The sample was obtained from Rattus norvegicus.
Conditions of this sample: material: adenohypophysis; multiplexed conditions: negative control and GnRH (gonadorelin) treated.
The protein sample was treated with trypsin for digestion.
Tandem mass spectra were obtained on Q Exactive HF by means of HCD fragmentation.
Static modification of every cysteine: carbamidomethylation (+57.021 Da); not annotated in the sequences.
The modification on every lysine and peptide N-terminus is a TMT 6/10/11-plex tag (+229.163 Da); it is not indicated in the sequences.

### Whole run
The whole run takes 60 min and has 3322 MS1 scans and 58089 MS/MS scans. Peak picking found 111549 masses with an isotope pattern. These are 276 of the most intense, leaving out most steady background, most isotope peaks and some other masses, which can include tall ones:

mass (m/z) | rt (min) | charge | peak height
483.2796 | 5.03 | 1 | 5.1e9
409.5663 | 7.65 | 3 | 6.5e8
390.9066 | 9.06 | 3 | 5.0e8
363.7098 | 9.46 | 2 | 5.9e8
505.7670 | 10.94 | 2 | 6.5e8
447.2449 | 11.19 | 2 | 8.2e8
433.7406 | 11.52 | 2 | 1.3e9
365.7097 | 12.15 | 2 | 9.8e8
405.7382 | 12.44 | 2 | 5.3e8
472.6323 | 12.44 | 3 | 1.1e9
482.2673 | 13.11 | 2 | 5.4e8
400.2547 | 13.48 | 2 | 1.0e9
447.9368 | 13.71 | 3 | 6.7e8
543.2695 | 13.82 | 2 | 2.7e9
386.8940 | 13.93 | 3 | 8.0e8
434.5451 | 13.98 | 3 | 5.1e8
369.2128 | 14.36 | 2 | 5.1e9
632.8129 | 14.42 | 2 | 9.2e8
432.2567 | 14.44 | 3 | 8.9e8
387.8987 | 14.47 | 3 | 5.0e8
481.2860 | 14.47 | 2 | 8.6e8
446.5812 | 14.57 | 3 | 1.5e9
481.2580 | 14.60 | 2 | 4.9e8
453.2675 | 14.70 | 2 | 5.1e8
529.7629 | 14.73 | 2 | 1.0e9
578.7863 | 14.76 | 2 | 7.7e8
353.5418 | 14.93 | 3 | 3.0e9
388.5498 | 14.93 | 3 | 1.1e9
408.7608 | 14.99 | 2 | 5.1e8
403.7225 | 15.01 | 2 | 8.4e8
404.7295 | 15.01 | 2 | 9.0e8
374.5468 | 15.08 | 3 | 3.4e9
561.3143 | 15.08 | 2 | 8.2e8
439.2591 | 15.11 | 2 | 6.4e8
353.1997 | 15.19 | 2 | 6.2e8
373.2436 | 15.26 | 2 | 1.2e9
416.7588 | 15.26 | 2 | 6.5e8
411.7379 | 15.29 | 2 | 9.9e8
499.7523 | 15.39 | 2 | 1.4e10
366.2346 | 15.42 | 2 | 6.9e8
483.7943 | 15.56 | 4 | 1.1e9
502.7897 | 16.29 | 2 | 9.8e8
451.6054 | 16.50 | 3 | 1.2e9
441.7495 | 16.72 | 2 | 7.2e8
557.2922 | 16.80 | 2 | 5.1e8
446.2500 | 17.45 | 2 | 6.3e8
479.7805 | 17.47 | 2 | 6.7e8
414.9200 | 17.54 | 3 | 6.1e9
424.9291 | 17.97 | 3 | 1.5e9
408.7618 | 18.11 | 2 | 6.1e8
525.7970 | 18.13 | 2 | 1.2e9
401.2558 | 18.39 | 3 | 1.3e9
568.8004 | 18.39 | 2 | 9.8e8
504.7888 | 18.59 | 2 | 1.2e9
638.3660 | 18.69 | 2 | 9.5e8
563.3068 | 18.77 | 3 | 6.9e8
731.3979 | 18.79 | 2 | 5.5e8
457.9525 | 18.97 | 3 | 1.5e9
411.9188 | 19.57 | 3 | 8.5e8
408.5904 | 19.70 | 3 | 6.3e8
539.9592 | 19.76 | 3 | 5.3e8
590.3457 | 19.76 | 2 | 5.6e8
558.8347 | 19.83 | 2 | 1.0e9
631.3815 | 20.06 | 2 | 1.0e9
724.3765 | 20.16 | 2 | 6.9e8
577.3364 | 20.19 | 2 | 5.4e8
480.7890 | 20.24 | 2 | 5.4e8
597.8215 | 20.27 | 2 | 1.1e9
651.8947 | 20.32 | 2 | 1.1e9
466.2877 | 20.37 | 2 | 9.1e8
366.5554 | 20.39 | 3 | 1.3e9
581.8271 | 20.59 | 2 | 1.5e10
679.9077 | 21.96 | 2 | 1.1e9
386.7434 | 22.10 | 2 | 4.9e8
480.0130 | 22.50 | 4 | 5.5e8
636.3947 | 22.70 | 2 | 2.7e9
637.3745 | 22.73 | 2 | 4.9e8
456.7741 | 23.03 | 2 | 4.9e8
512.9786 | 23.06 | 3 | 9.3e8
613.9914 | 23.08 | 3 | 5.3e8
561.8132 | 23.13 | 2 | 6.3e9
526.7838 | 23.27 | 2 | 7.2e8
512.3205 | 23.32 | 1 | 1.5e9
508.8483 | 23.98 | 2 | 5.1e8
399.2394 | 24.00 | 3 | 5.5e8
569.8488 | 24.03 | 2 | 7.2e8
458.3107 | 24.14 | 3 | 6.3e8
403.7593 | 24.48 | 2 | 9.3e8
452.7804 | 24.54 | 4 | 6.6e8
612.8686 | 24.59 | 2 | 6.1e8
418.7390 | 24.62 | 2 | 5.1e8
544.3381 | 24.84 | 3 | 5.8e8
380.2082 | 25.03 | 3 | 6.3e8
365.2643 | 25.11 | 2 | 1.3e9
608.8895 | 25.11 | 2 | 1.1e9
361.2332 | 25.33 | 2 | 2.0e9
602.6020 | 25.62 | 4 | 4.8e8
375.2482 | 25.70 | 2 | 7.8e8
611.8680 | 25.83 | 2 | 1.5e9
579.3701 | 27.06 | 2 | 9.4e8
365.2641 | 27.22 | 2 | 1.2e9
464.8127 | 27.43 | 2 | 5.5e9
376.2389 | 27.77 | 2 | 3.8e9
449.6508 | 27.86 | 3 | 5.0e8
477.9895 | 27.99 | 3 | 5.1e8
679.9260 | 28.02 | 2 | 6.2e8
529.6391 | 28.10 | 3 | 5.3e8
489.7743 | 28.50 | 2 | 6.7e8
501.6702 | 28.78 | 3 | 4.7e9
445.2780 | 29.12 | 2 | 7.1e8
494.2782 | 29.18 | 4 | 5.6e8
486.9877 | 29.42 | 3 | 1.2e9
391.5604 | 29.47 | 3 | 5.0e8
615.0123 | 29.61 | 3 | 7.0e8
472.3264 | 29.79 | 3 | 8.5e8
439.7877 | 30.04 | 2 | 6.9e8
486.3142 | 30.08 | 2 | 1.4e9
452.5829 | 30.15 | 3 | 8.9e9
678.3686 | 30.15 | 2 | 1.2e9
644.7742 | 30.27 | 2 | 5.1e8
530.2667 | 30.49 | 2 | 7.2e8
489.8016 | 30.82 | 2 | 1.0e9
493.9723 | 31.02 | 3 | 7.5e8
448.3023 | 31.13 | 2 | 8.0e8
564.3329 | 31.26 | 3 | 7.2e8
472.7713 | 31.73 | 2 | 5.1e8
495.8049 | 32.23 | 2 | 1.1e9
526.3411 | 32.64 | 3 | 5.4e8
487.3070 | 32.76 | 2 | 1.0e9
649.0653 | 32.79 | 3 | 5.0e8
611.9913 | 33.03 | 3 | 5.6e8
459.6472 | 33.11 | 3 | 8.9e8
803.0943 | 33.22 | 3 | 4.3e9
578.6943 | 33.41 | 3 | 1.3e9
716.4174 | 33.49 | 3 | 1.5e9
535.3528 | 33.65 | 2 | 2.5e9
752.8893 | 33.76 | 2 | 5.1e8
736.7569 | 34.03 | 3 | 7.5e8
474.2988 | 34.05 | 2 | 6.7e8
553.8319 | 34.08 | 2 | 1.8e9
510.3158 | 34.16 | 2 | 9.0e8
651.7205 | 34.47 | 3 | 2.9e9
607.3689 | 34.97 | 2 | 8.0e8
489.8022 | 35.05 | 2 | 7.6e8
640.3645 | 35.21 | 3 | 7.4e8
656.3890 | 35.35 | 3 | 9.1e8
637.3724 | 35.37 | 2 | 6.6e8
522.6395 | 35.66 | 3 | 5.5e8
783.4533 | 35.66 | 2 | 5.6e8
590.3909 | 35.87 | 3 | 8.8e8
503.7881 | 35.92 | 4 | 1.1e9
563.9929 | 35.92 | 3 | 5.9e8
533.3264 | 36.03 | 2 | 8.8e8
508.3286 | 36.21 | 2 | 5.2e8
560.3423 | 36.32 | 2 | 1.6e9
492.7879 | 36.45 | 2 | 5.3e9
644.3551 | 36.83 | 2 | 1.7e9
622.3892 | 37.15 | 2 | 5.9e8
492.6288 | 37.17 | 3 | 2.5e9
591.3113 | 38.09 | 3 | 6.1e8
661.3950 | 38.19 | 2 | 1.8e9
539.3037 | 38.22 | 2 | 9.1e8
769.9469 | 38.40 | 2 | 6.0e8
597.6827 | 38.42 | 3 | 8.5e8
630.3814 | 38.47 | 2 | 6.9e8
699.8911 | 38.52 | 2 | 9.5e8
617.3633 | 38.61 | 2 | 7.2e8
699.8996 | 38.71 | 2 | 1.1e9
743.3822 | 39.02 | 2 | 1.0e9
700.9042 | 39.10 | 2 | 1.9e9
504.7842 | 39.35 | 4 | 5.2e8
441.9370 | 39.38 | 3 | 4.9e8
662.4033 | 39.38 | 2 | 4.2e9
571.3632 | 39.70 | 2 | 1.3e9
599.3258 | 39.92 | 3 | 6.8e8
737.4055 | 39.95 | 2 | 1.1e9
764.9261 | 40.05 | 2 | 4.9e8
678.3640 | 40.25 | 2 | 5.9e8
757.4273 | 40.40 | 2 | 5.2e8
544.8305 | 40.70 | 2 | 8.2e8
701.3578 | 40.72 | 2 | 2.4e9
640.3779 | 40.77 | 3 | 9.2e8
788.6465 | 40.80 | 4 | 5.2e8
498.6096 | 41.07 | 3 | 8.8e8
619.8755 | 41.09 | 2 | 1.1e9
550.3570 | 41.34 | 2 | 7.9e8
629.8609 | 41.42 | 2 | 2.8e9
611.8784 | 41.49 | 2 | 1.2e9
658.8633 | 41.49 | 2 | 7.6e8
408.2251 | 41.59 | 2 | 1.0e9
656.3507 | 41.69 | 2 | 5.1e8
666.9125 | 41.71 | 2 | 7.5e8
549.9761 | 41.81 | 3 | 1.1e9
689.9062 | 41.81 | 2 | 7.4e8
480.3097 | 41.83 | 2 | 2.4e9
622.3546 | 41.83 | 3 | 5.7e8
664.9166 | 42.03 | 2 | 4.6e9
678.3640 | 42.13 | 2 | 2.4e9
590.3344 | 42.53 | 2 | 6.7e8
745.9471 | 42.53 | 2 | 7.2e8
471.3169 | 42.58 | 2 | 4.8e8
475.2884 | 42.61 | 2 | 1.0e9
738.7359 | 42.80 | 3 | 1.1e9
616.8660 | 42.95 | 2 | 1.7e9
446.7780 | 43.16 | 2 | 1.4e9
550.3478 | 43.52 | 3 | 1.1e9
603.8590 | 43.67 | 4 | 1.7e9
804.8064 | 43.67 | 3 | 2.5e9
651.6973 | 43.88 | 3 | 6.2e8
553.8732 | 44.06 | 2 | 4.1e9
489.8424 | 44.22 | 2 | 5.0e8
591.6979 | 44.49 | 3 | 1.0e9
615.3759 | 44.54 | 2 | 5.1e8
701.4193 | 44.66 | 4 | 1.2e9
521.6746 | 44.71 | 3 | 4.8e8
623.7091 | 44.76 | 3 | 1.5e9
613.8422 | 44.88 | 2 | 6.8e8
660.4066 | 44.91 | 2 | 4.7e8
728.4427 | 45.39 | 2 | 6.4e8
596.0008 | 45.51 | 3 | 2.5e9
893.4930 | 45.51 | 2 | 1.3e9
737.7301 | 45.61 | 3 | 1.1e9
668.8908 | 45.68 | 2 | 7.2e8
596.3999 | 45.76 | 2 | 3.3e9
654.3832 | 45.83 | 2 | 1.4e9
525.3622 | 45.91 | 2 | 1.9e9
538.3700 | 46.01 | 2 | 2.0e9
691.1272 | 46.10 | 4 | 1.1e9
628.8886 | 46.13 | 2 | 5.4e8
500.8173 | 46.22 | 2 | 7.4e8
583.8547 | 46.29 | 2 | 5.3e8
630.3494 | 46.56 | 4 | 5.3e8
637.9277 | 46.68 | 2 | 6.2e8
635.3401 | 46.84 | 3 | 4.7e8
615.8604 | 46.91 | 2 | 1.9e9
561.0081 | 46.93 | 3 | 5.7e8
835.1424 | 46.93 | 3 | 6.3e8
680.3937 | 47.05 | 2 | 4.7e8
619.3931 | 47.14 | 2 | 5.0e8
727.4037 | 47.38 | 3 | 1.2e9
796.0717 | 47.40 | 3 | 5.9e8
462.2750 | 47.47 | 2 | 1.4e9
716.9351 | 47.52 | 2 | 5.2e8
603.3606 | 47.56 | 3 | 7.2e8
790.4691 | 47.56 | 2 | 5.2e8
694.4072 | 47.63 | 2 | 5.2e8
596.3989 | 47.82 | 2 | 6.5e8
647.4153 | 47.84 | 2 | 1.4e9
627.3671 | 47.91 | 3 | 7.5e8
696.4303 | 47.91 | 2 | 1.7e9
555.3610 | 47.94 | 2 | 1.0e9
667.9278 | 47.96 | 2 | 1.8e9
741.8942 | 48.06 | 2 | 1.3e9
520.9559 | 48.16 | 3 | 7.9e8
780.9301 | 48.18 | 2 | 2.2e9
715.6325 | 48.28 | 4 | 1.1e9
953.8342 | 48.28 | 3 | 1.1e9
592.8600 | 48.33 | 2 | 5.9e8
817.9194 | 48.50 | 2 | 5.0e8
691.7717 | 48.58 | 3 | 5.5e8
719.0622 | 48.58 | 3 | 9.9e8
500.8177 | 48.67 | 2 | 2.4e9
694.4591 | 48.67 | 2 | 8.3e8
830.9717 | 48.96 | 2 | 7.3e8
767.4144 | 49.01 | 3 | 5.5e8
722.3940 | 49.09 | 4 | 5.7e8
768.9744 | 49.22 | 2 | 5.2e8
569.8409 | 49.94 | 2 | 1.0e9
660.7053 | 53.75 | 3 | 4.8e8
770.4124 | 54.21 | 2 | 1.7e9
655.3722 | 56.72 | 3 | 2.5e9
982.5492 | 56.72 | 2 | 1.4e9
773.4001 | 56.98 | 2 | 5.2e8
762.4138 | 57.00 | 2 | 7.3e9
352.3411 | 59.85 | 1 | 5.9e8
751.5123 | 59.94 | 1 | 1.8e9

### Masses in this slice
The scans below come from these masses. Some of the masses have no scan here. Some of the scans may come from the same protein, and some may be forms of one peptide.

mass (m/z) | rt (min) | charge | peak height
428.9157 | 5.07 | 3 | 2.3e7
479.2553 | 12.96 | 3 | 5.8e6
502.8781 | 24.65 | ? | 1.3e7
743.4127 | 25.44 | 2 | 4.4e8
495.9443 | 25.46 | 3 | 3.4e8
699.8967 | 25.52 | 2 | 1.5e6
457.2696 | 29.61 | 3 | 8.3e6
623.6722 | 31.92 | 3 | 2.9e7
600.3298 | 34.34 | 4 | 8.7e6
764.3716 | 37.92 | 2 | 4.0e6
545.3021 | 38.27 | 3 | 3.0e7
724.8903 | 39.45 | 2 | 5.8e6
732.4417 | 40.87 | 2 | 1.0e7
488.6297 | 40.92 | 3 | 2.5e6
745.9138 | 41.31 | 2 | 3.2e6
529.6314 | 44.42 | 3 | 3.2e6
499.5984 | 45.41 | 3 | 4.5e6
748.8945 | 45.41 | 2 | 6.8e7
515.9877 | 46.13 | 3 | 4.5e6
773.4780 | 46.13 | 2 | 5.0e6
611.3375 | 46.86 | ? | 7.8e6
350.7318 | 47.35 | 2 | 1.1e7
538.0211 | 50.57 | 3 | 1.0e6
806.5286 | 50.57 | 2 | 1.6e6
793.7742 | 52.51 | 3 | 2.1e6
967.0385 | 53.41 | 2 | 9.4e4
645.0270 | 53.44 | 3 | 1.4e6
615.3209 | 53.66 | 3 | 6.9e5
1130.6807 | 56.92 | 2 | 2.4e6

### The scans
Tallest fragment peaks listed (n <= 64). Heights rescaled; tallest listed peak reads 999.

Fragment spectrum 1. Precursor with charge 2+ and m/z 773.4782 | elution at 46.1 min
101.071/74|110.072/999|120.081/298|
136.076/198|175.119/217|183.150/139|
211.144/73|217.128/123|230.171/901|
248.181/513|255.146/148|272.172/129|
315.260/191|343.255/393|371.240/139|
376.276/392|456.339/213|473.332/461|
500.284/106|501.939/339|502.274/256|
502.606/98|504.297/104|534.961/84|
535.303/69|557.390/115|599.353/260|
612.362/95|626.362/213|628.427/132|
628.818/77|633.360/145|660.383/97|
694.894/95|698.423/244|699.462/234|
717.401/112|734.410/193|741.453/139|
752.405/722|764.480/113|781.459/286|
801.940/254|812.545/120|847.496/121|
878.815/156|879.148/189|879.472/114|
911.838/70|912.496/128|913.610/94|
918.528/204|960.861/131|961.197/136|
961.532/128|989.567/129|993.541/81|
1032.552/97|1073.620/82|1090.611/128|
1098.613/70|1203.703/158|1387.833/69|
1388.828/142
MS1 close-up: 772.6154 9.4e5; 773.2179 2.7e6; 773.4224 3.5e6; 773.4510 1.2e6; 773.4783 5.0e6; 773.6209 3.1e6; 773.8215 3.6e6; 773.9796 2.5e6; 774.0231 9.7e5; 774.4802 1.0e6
Assignments:
y1	376.276
y2	473.332
y3	633.360
y4	734.410
y5	847.496
y6	918.528
y7	989.567
y8	1090.611
y9	1203.703
b1	343.255
b2	456.339
b3	557.390
b4	628.427
b5	699.462
b6	812.545
b8	1073.620
a1	315.260
p-H2O 2+	764.480
intact tag	230.171
Suggested sequence: ILTAALTCPK
Conf.: 99%

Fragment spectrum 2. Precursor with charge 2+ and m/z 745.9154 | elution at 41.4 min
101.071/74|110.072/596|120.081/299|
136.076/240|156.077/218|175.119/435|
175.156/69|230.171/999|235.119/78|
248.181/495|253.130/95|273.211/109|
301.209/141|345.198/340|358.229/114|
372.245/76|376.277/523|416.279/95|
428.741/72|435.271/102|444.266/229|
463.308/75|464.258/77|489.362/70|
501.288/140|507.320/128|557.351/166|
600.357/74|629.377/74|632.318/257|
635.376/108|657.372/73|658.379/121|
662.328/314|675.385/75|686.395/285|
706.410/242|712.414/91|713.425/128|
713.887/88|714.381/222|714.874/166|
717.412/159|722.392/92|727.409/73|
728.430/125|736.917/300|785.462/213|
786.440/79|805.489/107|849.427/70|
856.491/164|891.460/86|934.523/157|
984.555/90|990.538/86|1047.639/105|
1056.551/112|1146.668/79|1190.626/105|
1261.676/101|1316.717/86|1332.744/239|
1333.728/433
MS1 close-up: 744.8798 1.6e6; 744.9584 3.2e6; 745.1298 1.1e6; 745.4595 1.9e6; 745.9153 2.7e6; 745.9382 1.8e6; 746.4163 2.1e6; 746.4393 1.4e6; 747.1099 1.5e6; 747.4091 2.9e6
Assignments:
y1	175.119
y3	435.271
y8	891.460
y9	990.538
y11	1190.626
b1	301.209
b2	372.245
b3	501.288
b4	600.357
b9	1056.551
b11	1316.717
a1	273.211
p-H2O 2+	736.917
immonium F	120.081
intact tag	230.171
Suggested sequence: AAEVANAAEFIR
Conf.: 99%

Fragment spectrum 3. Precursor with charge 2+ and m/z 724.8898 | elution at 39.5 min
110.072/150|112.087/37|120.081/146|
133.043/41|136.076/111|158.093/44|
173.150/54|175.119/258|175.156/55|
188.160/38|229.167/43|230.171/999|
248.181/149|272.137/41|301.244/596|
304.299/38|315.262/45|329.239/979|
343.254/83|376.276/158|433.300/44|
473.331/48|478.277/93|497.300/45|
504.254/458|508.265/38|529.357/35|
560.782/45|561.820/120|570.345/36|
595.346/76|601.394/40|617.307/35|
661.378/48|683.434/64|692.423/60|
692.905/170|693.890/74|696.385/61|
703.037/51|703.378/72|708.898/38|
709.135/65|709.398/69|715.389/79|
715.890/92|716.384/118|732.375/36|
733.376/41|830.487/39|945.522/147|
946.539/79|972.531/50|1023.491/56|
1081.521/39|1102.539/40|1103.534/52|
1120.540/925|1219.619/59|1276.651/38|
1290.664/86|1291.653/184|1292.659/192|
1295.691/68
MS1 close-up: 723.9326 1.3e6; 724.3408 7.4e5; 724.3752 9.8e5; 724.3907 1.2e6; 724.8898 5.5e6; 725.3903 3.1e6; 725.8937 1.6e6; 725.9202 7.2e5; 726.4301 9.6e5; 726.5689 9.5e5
Assignments:
y1	175.119
y4	504.254
y9	1023.491
y10	1120.540
y10 2+	560.782
b1	329.239
b4	570.345
b5	683.434
b6	830.487
b7	945.522
y1-NH3	158.093
y2-NH3	272.137
y10-H2O	1102.539
a1	301.244
p-H2O 2+	715.890
p-NH3 2+	716.384
immonium R-NH3	112.087
immonium F	120.081
intact tag	230.171
y10-H2O isotope	1103.534
Suggested sequence: VPSGLFDTNNR
Conf.: 99%

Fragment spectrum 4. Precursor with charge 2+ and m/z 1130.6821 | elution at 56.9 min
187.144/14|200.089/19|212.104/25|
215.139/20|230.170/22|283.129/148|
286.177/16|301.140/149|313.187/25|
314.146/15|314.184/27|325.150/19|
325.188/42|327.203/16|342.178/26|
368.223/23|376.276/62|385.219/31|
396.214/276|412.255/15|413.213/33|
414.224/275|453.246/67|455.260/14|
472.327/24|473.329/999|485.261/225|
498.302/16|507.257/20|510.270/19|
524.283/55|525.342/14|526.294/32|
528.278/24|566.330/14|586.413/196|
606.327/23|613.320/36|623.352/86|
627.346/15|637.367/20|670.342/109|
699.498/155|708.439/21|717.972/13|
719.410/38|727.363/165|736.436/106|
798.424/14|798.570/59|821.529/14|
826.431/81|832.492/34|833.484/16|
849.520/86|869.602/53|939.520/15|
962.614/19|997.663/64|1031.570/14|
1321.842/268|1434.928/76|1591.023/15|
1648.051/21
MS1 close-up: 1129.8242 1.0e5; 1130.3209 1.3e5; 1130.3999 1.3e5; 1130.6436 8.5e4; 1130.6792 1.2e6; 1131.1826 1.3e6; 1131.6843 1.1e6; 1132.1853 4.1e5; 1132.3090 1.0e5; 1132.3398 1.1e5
Assignments: none
Suggested sequence: none found

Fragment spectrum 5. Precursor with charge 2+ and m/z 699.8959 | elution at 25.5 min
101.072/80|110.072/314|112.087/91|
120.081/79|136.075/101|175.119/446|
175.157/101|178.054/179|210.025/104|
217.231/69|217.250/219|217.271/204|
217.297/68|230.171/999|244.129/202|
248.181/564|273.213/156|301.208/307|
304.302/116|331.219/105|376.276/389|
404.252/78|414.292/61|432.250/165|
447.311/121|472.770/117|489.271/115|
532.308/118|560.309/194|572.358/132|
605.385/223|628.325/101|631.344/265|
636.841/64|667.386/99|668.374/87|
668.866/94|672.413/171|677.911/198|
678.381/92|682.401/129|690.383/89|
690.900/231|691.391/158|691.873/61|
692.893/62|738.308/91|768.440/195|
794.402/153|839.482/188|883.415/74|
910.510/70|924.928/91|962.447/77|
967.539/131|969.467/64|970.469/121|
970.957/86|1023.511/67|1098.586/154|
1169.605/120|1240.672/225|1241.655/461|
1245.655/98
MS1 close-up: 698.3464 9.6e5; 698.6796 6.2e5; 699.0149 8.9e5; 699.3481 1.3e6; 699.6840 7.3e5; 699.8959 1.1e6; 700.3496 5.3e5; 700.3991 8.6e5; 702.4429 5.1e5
Assignments:
y1	376.276
y2	447.311
y4	605.385
y5	768.440
y6	839.482
y7	910.510
y8	967.539
y9	1098.586
b1	301.208
b2	432.250
b3	489.271
b4	560.309
b5	631.344
b6	794.402
b9	1023.511
a1	273.213
a2	404.252
a4	532.308
p-H2O 2+	690.900
p-NH3 2+	691.391
immonium Y	136.075
intact tag	230.171
Suggested sequence: AMGAAYGTAK
Conf.: 99%

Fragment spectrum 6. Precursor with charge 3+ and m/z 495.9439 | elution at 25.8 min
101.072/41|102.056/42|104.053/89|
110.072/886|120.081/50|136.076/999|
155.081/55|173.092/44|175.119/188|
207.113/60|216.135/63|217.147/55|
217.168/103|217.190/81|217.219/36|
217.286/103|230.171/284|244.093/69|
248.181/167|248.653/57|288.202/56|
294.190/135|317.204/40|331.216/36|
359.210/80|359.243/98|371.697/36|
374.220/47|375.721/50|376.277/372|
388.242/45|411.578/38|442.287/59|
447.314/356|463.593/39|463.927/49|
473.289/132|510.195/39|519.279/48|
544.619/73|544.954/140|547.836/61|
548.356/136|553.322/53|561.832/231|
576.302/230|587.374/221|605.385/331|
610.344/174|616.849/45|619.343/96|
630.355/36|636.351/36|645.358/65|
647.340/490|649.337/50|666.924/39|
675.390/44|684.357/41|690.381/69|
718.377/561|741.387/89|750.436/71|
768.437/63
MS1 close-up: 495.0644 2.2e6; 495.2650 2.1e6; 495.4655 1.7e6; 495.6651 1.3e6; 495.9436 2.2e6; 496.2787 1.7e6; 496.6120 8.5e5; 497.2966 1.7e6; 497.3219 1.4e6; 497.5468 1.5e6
Against scan 5, this peptide measures about 87.03 Da heavier. Recurring here: that scan's y1, y2, y4 and y5. Moved by the same mass: scan 5's b1 to 388.242 (b2 here), b2 to 519.279 (b3 here), b3 to 576.302 (b4 here), b4 to 647.340 (b5 here), b5 to 718.377 (b6 here).
Assignments:
y1	376.277
y2	447.314
y3	548.356
y4	605.385
y5	768.437
b1	317.204
b2	388.242
b3	519.279
b4	576.302
b5	647.340
b6	718.377
y1-NH3	359.243
y4-H2O	587.374
y4-H2O 2+	294.190
y5-H2O	750.436
y5-H2O 2+	375.721
a5	619.343
a6	690.381
internal-TA-H2O	155.081
internal-TA	173.092
immonium M	104.053
immonium Y	136.076
intact tag	230.171
Suggested sequence: SAMGAAYGTAK
Conf.: 99%

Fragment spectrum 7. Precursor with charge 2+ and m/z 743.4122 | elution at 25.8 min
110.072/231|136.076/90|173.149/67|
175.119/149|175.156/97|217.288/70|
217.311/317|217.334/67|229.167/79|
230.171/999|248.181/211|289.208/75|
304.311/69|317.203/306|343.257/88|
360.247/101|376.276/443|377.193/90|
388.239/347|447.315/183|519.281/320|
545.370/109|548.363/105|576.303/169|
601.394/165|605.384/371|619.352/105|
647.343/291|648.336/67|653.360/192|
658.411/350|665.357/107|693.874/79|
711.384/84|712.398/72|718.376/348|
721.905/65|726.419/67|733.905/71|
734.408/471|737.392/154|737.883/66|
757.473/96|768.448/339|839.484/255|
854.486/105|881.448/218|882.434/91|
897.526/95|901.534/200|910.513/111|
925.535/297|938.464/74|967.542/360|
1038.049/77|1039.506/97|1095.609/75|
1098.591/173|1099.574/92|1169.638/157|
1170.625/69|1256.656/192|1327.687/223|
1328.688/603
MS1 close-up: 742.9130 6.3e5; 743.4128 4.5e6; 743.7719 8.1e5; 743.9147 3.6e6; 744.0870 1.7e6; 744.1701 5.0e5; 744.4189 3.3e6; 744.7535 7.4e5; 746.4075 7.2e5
The same neutral mass as scan 6, in a different charge state and at about the same time. Shared peaks include that scan's b4, b5, b6, y1, y2, y3, y4 and y5.
Assignments:
y1	376.276
y2	447.315
y3	548.363
y4	605.384
y5	768.448
y6	839.484
y7	910.513
y8	967.542
y9	1098.591
b1	317.203
b2	388.239
b3	519.281
b4	576.303
b5	647.343
b6	718.376
b7	881.448
b8	938.464
b9	1039.506
a1	289.208
a2	360.247
p-H2O 2+	734.408
immonium Y	136.076
intact tag	230.171
Suggested sequence: SAMGAAYGTAK
Conf.: 99%

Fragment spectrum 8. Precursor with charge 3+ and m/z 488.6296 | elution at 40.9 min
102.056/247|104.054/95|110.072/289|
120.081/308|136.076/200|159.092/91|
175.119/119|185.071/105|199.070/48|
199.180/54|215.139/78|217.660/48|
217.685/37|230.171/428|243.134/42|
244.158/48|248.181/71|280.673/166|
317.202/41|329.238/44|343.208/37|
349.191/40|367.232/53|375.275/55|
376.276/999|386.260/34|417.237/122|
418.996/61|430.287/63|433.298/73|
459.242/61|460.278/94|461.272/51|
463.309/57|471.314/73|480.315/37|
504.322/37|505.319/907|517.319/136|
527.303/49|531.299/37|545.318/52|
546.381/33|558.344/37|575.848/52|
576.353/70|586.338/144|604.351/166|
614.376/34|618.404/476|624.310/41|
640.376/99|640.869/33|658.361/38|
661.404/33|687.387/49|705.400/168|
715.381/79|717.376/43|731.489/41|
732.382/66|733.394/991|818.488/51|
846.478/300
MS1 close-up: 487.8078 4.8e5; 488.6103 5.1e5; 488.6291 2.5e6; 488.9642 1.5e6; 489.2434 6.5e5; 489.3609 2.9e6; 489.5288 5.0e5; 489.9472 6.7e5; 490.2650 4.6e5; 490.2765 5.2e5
Assignments:
y1	376.276
y2	505.319
y3	618.404
y4	731.489
b1	317.202
b2	430.287
b3	517.319
b4	604.351
b5	733.394
b6	846.478
y2-H2O 2+	244.158
b4-H2O	586.338
b5-H2O	715.381
a4	576.353
a5	705.400
a6	818.488
internal-EI-CO	215.139
internal-EI	243.134
immonium E	102.056
intact tag	230.171
Suggested sequence: SLSSEILEK
Conf.: 99%

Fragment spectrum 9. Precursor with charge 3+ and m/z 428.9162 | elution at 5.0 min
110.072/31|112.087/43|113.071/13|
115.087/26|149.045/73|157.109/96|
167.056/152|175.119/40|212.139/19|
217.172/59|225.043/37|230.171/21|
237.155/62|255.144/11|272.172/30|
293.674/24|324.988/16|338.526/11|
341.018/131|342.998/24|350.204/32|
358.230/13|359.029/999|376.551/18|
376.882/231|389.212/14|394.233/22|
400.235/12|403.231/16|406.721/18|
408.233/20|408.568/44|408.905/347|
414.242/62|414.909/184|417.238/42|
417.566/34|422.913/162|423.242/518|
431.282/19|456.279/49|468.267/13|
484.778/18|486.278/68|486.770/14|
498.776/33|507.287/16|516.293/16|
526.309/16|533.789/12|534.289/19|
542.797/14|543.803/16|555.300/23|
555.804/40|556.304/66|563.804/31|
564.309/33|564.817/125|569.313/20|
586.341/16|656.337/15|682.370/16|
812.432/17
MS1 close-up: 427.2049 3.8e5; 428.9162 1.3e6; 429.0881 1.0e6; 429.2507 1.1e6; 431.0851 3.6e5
Assignments:
y1	175.119
y2	272.172
y5	586.341
y5 2+	293.674
y7	812.432
y7 2+	406.721
y8 2+	484.778
b2 2+	237.155
b4 2+	350.204
b7 2+	507.287
y1-H2O	157.109
y2-NH3	255.144
y4-NH3	468.267
y5-NH3	569.313
b2-NH3	456.279
b4-NH3	682.370
b7-NH3 2+	498.776
p-H2O 3+	422.913
p-NH3 3+	423.242
immonium R-NH3	112.087
intact tag	230.171
Suggested sequence: SRPETGRPR
Conf.: 60%
Runners-up: another sequence or form (40%)

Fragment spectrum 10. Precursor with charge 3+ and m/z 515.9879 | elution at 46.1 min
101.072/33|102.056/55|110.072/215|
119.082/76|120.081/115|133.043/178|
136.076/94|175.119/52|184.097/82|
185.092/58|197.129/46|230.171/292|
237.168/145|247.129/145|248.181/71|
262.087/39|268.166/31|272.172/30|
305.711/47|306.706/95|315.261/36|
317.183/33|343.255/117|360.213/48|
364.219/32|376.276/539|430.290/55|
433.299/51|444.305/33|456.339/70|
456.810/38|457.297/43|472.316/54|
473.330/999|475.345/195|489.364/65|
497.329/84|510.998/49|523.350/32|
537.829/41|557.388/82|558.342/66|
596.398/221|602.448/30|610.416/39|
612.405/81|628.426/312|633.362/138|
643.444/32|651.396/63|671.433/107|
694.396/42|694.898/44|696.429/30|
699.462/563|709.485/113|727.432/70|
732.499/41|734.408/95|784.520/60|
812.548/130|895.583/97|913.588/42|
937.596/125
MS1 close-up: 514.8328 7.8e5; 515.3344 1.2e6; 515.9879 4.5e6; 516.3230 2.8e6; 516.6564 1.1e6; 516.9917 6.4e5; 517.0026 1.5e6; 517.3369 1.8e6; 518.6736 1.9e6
Same neutral mass as scan 1, in a different charge state and at about the same time. The peaks in common include that scan's b3, b4, b5, b6, y1, y2, y3 and y4.
Assignments:
y1	376.276
y2	473.330
y2 2+	237.168
y3	633.362
y3 2+	317.183
y4	734.408
b1	343.255
b2	456.339
b3	557.388
b4	628.426
b5	699.462
b6	812.548
b7	913.588
b4-H2O	610.416
b7-H2O	895.583
a1	315.261
internal-TC	262.087
immonium C(cam)	133.043
intact tag	230.171
Suggested sequence: ILTAALTCPK
Conf.: 99%

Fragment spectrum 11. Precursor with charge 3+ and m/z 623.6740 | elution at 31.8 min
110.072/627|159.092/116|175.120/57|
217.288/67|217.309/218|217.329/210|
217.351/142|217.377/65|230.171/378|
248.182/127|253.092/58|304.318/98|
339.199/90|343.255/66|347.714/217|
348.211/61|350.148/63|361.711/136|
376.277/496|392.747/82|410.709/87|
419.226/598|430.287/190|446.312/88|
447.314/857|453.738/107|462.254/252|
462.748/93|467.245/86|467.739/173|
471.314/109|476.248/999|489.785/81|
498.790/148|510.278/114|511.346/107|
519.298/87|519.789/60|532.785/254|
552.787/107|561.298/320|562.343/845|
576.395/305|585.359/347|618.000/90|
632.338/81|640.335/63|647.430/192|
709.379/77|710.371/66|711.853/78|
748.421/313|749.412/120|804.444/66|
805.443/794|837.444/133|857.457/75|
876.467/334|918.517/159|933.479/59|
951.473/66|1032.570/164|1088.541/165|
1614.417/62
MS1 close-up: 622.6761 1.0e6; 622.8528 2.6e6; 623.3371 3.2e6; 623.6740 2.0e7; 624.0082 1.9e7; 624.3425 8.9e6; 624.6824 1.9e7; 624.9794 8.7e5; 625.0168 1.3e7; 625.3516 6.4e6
Assignments:
y1	376.277
y2	447.314
y3	562.343
y4	748.421
y5	805.443
y7	1032.570
b1	343.255
b2	471.314
b3	585.359
b4 2+	361.711
b5	837.444
b5 2+	419.226
b6 2+	476.248
b7 2+	532.785
b8 2+	561.298
b10 2+	711.853
y2-NH3	430.287
b5-NH3 2+	410.709
b6-H2O	933.479
b6-H2O 2+	467.245
b8-NH3 2+	552.787
p-NH3 3+	618.000
internal-HD	253.092
immonium H	110.072
immonium W	159.092
intact tag	230.171
Suggested sequence: IQNHDNLGWDAK
Conf.: 99%

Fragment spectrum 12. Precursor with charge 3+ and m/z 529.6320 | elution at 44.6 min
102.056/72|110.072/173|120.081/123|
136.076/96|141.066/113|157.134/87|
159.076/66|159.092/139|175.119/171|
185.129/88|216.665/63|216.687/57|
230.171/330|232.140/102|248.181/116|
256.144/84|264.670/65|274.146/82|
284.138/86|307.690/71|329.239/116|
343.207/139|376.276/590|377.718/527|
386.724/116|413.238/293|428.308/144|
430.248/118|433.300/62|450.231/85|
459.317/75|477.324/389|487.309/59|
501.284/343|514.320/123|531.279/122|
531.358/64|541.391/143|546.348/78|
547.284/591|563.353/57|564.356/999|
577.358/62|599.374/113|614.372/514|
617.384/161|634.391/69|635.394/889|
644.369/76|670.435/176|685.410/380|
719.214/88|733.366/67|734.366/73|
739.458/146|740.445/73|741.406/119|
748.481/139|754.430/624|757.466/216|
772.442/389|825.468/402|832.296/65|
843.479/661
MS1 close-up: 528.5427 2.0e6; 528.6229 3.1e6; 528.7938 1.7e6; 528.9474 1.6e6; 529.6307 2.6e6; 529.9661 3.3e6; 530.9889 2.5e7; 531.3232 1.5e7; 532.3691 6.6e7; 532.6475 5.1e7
Assignments:
y1	175.119
y4	450.231
y5	547.284
y5 2+	274.146
y6	733.366
b1	329.239
b2	428.308
b3	541.391
b4	670.435
b5	757.466
b5-H2O	739.458
immonium E	102.056
immonium W	159.092
intact tag	230.171
Suggested sequence: VVLESPWPSSTR
Conf.: 99%

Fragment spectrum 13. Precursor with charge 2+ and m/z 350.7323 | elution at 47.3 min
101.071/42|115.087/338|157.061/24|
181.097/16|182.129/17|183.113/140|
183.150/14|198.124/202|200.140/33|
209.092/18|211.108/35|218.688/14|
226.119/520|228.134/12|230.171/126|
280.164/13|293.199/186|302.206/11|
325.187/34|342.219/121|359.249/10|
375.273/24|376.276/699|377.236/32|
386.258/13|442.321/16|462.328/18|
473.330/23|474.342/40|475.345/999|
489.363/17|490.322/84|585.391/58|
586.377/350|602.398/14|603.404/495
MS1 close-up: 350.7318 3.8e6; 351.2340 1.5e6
Assignments: none
Suggested sequence: none found

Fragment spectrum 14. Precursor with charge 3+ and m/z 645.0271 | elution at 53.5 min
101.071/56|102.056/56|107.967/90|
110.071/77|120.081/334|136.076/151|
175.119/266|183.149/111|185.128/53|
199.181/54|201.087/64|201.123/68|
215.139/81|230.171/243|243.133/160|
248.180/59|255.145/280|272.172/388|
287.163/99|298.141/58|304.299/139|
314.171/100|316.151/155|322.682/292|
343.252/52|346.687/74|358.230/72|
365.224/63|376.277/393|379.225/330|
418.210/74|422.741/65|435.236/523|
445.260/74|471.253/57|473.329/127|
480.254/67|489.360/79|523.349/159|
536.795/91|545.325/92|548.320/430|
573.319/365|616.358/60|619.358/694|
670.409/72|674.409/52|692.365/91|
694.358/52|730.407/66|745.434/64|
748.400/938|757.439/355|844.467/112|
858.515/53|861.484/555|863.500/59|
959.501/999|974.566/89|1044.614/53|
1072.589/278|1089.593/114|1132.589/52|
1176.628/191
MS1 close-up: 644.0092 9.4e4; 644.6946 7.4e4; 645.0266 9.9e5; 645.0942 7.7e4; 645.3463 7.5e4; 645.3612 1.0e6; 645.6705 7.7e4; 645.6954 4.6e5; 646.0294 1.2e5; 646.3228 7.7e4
Assignments:
y1	175.119
y2	272.172
y3	435.236
y4	548.320
y5	619.358
y6	748.400
y7	861.484
y8	974.566
y9	1089.593
y10	1176.628
b1	358.230
b2	445.260
b3	573.319
b5	757.439
b6	844.467
b7	959.501
b8	1072.589
y2-NH3	255.145
y3-NH3	418.210
a3	545.325
internal-AI	185.128
internal-EA	201.087
internal-IS	201.123
internal-LE-CO	215.139
internal-LE	243.133
internal-ISD-H2O	298.141
internal-LEA	314.171
internal-ISD	316.151
immonium Q	101.071
immonium E	102.056
immonium Y	136.076
intact tag	230.171
Suggested sequence: QSQAISDLLEAIYPR
Conf.: 99%

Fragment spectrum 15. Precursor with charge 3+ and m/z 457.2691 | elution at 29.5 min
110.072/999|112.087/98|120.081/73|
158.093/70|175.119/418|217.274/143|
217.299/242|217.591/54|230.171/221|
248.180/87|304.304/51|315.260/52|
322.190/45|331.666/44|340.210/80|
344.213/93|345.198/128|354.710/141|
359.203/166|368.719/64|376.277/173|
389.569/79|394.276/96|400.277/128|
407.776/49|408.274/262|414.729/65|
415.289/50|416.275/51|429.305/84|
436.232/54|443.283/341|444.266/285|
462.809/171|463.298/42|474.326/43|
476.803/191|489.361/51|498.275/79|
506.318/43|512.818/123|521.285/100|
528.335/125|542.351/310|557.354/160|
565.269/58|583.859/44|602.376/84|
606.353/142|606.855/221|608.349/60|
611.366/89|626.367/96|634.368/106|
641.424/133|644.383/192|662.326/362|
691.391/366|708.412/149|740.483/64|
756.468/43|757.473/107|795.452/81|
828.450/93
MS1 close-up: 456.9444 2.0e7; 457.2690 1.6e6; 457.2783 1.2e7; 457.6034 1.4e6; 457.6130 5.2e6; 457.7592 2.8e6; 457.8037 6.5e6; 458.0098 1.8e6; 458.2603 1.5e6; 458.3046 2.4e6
Assignments:
y1	175.119
y2	322.190
y4	521.285
y5	634.368
y6	691.391
y7	828.450
y7 2+	414.729
b1	344.213
b2	443.283
b3	542.351
b4 2+	340.210
b5 2+	368.719
y1-NH3	158.093
a2	415.289
immonium H	110.072
immonium R-NH3	112.087
immonium F	120.081
intact tag	230.171
Suggested sequence: NVVHGLAQFR
Conf.: 99%

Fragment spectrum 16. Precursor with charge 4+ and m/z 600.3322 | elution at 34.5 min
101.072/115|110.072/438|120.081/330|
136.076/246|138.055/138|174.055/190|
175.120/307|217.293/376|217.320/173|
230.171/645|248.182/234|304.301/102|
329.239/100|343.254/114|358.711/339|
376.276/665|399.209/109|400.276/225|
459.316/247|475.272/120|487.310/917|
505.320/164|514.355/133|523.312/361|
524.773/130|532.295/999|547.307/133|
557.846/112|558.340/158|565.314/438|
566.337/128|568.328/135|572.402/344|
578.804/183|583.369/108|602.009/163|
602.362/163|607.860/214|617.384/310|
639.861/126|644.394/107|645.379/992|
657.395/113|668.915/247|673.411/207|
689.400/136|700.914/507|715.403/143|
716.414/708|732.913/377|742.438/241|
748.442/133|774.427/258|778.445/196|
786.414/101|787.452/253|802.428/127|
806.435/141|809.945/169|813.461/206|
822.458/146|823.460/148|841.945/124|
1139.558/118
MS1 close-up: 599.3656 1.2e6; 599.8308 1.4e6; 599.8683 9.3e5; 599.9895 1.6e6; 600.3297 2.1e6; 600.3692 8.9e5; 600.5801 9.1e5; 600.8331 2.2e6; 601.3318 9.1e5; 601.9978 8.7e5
Assignments:
y1	376.276
y8 2+	639.861
y9 2+	689.400
y10 2+	732.913
y11 2+	806.435
y12 2+	841.945
b3	475.272
b4	532.295
b5	645.379
b6	716.414
b7	787.452
y4-NH3	748.442
y11-CH4SO 2+	774.427
y12-CH4SO 2+	809.945
a5	617.384
intact tag	230.171
Suggested sequence: SGTGIAAM(ox)SVMRPELIM(diox)K
Conf.: 50%
Runners-up: SGTGIAAMSVM(diox)RPELIM(ox)K (25%); SGTGIAAM(ox)SVM(diox)RPELIMK (15%)
The fragments leave the site open.

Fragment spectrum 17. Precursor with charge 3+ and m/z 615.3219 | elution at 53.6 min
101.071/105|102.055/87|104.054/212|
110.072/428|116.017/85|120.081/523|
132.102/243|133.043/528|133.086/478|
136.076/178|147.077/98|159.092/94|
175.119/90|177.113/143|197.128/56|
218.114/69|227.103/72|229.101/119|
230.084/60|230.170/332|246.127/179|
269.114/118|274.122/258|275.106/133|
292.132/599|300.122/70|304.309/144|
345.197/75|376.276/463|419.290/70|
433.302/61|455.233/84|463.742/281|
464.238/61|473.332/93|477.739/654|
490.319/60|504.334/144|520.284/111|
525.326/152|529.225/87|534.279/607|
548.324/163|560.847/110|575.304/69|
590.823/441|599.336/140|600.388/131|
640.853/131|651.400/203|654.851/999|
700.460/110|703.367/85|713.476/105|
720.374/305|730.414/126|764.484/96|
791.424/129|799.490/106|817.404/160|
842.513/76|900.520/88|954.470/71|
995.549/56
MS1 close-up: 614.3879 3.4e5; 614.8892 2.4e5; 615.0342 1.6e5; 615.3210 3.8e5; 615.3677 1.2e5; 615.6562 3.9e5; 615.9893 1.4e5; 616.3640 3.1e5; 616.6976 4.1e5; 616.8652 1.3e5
Assignments: none
Suggested sequence: not identified

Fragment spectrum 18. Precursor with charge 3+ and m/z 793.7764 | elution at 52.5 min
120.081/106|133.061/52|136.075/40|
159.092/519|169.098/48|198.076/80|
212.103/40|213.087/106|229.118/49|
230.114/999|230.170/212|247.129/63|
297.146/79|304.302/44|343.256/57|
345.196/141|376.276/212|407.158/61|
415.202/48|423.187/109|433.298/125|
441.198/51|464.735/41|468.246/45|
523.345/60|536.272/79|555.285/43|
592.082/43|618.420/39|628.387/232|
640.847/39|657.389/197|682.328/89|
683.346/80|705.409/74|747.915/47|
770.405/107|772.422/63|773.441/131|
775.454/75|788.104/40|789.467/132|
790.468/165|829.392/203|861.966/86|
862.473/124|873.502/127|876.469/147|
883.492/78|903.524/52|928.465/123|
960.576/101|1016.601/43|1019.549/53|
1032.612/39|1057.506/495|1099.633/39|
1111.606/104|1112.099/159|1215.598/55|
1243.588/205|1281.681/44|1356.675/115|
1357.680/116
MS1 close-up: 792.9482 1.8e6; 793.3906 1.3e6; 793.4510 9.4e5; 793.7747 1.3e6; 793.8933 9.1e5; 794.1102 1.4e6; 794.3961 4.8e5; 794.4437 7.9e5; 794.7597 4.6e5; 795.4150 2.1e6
Assignments:
y1	376.276
y4	657.389
y9 2+	640.847
y13 2+	876.469
b1	343.256
b4	628.387
b5	775.454
b8	1099.633
p-NH3 3+	788.104
immonium F	120.081
immonium Y	136.075
intact tag	230.170
Suggested sequence: LGLDFPNLPYLIDGSHK with a sodium ion in place of a proton (+21.982 Da); the site is not settled
Conf.: 40%
Runners-up: another sequence or form (60%)

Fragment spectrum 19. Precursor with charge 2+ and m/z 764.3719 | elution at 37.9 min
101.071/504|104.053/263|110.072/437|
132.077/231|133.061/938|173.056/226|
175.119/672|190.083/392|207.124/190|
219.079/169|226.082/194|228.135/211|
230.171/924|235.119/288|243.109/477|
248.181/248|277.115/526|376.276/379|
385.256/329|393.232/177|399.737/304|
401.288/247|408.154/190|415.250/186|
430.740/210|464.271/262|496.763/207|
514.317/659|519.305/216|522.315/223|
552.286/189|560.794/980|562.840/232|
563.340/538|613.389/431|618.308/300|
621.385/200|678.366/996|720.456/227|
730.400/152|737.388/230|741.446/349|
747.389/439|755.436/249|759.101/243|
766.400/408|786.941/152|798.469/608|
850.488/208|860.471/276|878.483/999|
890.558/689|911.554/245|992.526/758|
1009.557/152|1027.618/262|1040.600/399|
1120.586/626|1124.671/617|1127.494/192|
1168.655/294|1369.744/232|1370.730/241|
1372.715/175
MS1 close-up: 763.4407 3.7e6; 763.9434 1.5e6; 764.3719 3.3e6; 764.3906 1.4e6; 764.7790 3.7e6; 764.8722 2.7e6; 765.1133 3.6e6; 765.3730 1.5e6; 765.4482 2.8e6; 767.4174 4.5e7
Assignments:
y1	133.061
y2	190.083
y3	277.115
y4	408.154
b1	393.232
b2	464.271
b3	563.340
b4	678.366
b6	878.483
b7	992.526
b8	1120.586
y2-NH3	173.056
b5-H2O	747.389
b6-H2O	860.471
a6	850.488
immonium Q	101.071
immonium M	104.053
intact tag	230.171
Suggested sequence: YAVDSLNQMSGN
Conf.: 99%

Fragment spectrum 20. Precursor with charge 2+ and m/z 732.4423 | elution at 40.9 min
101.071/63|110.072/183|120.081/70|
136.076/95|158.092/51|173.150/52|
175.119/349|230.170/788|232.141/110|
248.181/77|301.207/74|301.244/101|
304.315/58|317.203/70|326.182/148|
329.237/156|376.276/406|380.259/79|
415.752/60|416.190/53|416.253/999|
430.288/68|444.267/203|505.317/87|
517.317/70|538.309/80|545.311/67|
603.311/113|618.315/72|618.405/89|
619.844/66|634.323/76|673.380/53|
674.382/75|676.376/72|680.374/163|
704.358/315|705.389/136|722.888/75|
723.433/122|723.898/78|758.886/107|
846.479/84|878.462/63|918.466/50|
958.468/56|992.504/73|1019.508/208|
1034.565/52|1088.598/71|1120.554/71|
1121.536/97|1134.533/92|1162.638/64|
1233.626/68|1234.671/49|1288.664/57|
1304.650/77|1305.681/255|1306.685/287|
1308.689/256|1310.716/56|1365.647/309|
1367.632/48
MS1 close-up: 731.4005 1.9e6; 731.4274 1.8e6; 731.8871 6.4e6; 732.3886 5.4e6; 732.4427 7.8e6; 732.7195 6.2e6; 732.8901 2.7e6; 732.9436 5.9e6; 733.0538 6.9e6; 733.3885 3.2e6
Same neutral mass as scan 8, in a different charge state and at about the same time. Shared peaks include scan 8's b1, b2, b3, b6, y1, y2 and y3.
Assignments:
y1	376.276
y2	505.317
y3	618.405
b1	317.203
b2	430.288
b3	517.317
b6	846.479
b8	1088.598
p-H2O 2+	723.433
intact tag	230.170
Suggested sequence: SLSSEILEK
Conf.: 90%

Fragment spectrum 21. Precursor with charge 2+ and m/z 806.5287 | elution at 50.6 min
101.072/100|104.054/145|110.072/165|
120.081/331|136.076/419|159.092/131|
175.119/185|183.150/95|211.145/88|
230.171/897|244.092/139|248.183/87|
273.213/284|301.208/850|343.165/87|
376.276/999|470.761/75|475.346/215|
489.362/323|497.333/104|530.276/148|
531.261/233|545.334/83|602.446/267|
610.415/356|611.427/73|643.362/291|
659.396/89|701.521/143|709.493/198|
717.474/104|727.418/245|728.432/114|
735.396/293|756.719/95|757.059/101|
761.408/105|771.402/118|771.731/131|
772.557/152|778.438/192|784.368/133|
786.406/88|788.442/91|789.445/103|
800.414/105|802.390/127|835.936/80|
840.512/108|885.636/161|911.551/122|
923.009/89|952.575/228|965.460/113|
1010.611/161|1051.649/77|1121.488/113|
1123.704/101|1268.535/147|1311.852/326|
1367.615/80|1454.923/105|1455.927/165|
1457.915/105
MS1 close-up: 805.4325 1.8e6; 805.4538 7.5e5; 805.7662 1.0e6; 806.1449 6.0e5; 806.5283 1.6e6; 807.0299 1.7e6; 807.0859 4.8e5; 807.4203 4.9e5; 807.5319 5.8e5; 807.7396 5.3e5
Assignments:
y1	376.276
y2	489.362
y3	602.446
y4	701.521
y5	772.557
y6	885.636
y10	1311.852
b1	301.208
b5	727.418
b6	840.512
b7	911.551
b8	1010.611
b9	1123.704
a1	273.213
intact tag	230.171
Suggested sequence: APITDIAVIIK
Conf.: 99%

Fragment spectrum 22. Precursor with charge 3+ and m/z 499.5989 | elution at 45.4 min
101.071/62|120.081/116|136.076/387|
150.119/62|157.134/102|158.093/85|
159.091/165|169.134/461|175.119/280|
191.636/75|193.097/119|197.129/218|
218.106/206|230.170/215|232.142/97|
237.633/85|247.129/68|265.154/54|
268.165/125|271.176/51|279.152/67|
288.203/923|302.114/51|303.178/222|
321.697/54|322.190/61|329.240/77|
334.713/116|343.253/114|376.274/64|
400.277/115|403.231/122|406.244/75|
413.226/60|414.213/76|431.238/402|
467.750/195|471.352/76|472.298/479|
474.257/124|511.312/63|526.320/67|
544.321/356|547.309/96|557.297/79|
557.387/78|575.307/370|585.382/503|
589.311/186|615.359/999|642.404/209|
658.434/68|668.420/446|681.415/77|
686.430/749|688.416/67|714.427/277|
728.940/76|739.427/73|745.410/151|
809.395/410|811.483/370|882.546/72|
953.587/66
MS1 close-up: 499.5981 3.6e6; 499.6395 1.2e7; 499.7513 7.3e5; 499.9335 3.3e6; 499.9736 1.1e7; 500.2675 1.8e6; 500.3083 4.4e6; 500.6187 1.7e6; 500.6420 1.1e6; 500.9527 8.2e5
Assignments:
y1	175.119
y2	288.203
y3	403.231
y4	589.311
y6	809.395
b2	474.257
b3	575.307
b5	745.410
y1-NH3	158.093
y2-NH3	271.176
b3-CH4SO	511.312
b3-H2O	557.297
b5-CH4SO	681.415
a3	547.309
immonium Y	136.076
immonium W	159.091
intact tag	230.170
Suggested sequence: PM(ox)TLGYWDIR
Conf.: 99%

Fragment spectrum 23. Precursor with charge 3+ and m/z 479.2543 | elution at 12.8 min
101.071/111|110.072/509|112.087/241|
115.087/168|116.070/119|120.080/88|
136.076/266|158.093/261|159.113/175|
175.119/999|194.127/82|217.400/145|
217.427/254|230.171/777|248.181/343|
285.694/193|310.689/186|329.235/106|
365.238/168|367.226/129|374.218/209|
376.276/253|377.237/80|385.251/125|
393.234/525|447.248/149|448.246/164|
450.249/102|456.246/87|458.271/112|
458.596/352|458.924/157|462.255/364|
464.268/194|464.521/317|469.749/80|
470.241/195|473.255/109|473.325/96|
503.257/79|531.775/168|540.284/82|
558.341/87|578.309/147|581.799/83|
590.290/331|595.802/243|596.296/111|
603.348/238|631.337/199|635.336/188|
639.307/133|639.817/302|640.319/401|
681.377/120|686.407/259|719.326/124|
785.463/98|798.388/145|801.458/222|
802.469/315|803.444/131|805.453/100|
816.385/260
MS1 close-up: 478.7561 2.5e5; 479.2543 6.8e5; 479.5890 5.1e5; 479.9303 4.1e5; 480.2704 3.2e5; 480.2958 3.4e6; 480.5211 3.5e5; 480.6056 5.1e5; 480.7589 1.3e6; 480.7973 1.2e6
Assignments:
y1	175.119
y3	374.218
y4	503.257
y5	590.290
y6	719.326
y7	816.385
b1	377.237
b2	464.268
b3 2+	310.689
b7 2+	531.775
b8 2+	595.802
y1-NH3	158.093
b3-NH3	603.348
p-H2O 3+	473.255
immonium Q	101.071
immonium R-NH3	112.087
immonium F	120.080
intact tag	230.171
Suggested sequence: FSRPESEQAR
Conf.: 99%

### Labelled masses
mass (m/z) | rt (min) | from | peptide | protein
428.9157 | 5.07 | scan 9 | SRPETGRPR (uncertain) | Rps10, if the peptide is right
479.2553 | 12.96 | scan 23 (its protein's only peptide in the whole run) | FSRPESEQAR | Polr3e (rests on one peptide)
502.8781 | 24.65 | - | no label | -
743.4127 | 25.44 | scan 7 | SAMGAAYGTAK | Atp6v0c
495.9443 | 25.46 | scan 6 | SAMGAAYGTAK | Atp6v0c
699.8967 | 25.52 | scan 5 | AMGAAYGTAK | Atp6v0c
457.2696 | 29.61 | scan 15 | NVVHGLAQFR | Dennd4c
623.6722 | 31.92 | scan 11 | IQNHDNLGWDAK | Abcb7
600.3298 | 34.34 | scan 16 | SGTGIAAM(ox)SVMRPELIM(diox)K (site uncertain) | Atp6v0c
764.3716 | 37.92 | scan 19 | YAVDSLNQMSGN | Abcb7
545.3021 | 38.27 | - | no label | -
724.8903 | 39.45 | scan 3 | VPSGLFDTNNR | Dennd4c
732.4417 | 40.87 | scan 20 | SLSSEILEK | Dennd4c
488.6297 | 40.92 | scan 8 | SLSSEILEK | Dennd4c
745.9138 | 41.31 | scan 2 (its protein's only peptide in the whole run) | AAEVANAAEFIR | Abcb10 (rests on one peptide)
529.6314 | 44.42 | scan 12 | VVLESPWPSSTR | Dennd4c
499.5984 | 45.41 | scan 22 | PM(ox)TLGYWDIR | Gstm7 (or a close relative)
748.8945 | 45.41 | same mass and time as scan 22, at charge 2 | PM(ox)TLGYWDIR | Gstm7 (or a close relative)
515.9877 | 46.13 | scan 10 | ILTAALTCPK | Dennd4c
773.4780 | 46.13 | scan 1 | ILTAALTCPK | Dennd4c
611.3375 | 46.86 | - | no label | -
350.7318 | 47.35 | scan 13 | no label | -
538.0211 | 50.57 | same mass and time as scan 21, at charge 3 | APITDIAVIIK | Dennd4c
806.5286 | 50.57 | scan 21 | APITDIAVIIK | Dennd4c
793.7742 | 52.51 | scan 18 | LGLDFPNLPYLIDGSHK + a sodium ion in place of a proton (+21.982 Da) (site open) (only a guess) | Gstm7 (or a close relative), if the peptide is right
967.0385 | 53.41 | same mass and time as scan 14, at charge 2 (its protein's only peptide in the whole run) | QSQAISDLLEAIYPR | Zfp800 (rests on one peptide)
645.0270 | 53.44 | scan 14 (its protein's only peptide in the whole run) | QSQAISDLLEAIYPR | Zfp800 (rests on one peptide)
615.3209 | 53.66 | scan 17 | no label | -
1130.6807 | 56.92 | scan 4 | no label | -

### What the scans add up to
- Scans 1, 3, 8, 10, 12, 15, 20 and 21: 6 peptides of DENN domain containing 4C (Dennd4c, A0ABK0L1E9). These scans cover residues 42-52, 864-875, 886-895, 1035-1045, 1127-1136 and 1919-1927 of its 1951 residues.
- Scans 5, 6, 7 and 16: 3 peptides of V-type proton ATPase 16 kDa proteolipid subunit c (Atp6v0c, P63081). These scans cover residues 26-54 of its 155 residues.
- Scans 11 and 19: 2 peptides of Iron-sulfur clusters transporter ABCB7, mitochondrial (Abcb7, Q704E8). These scans cover residues 163-174 and 712-723 of its 752 residues.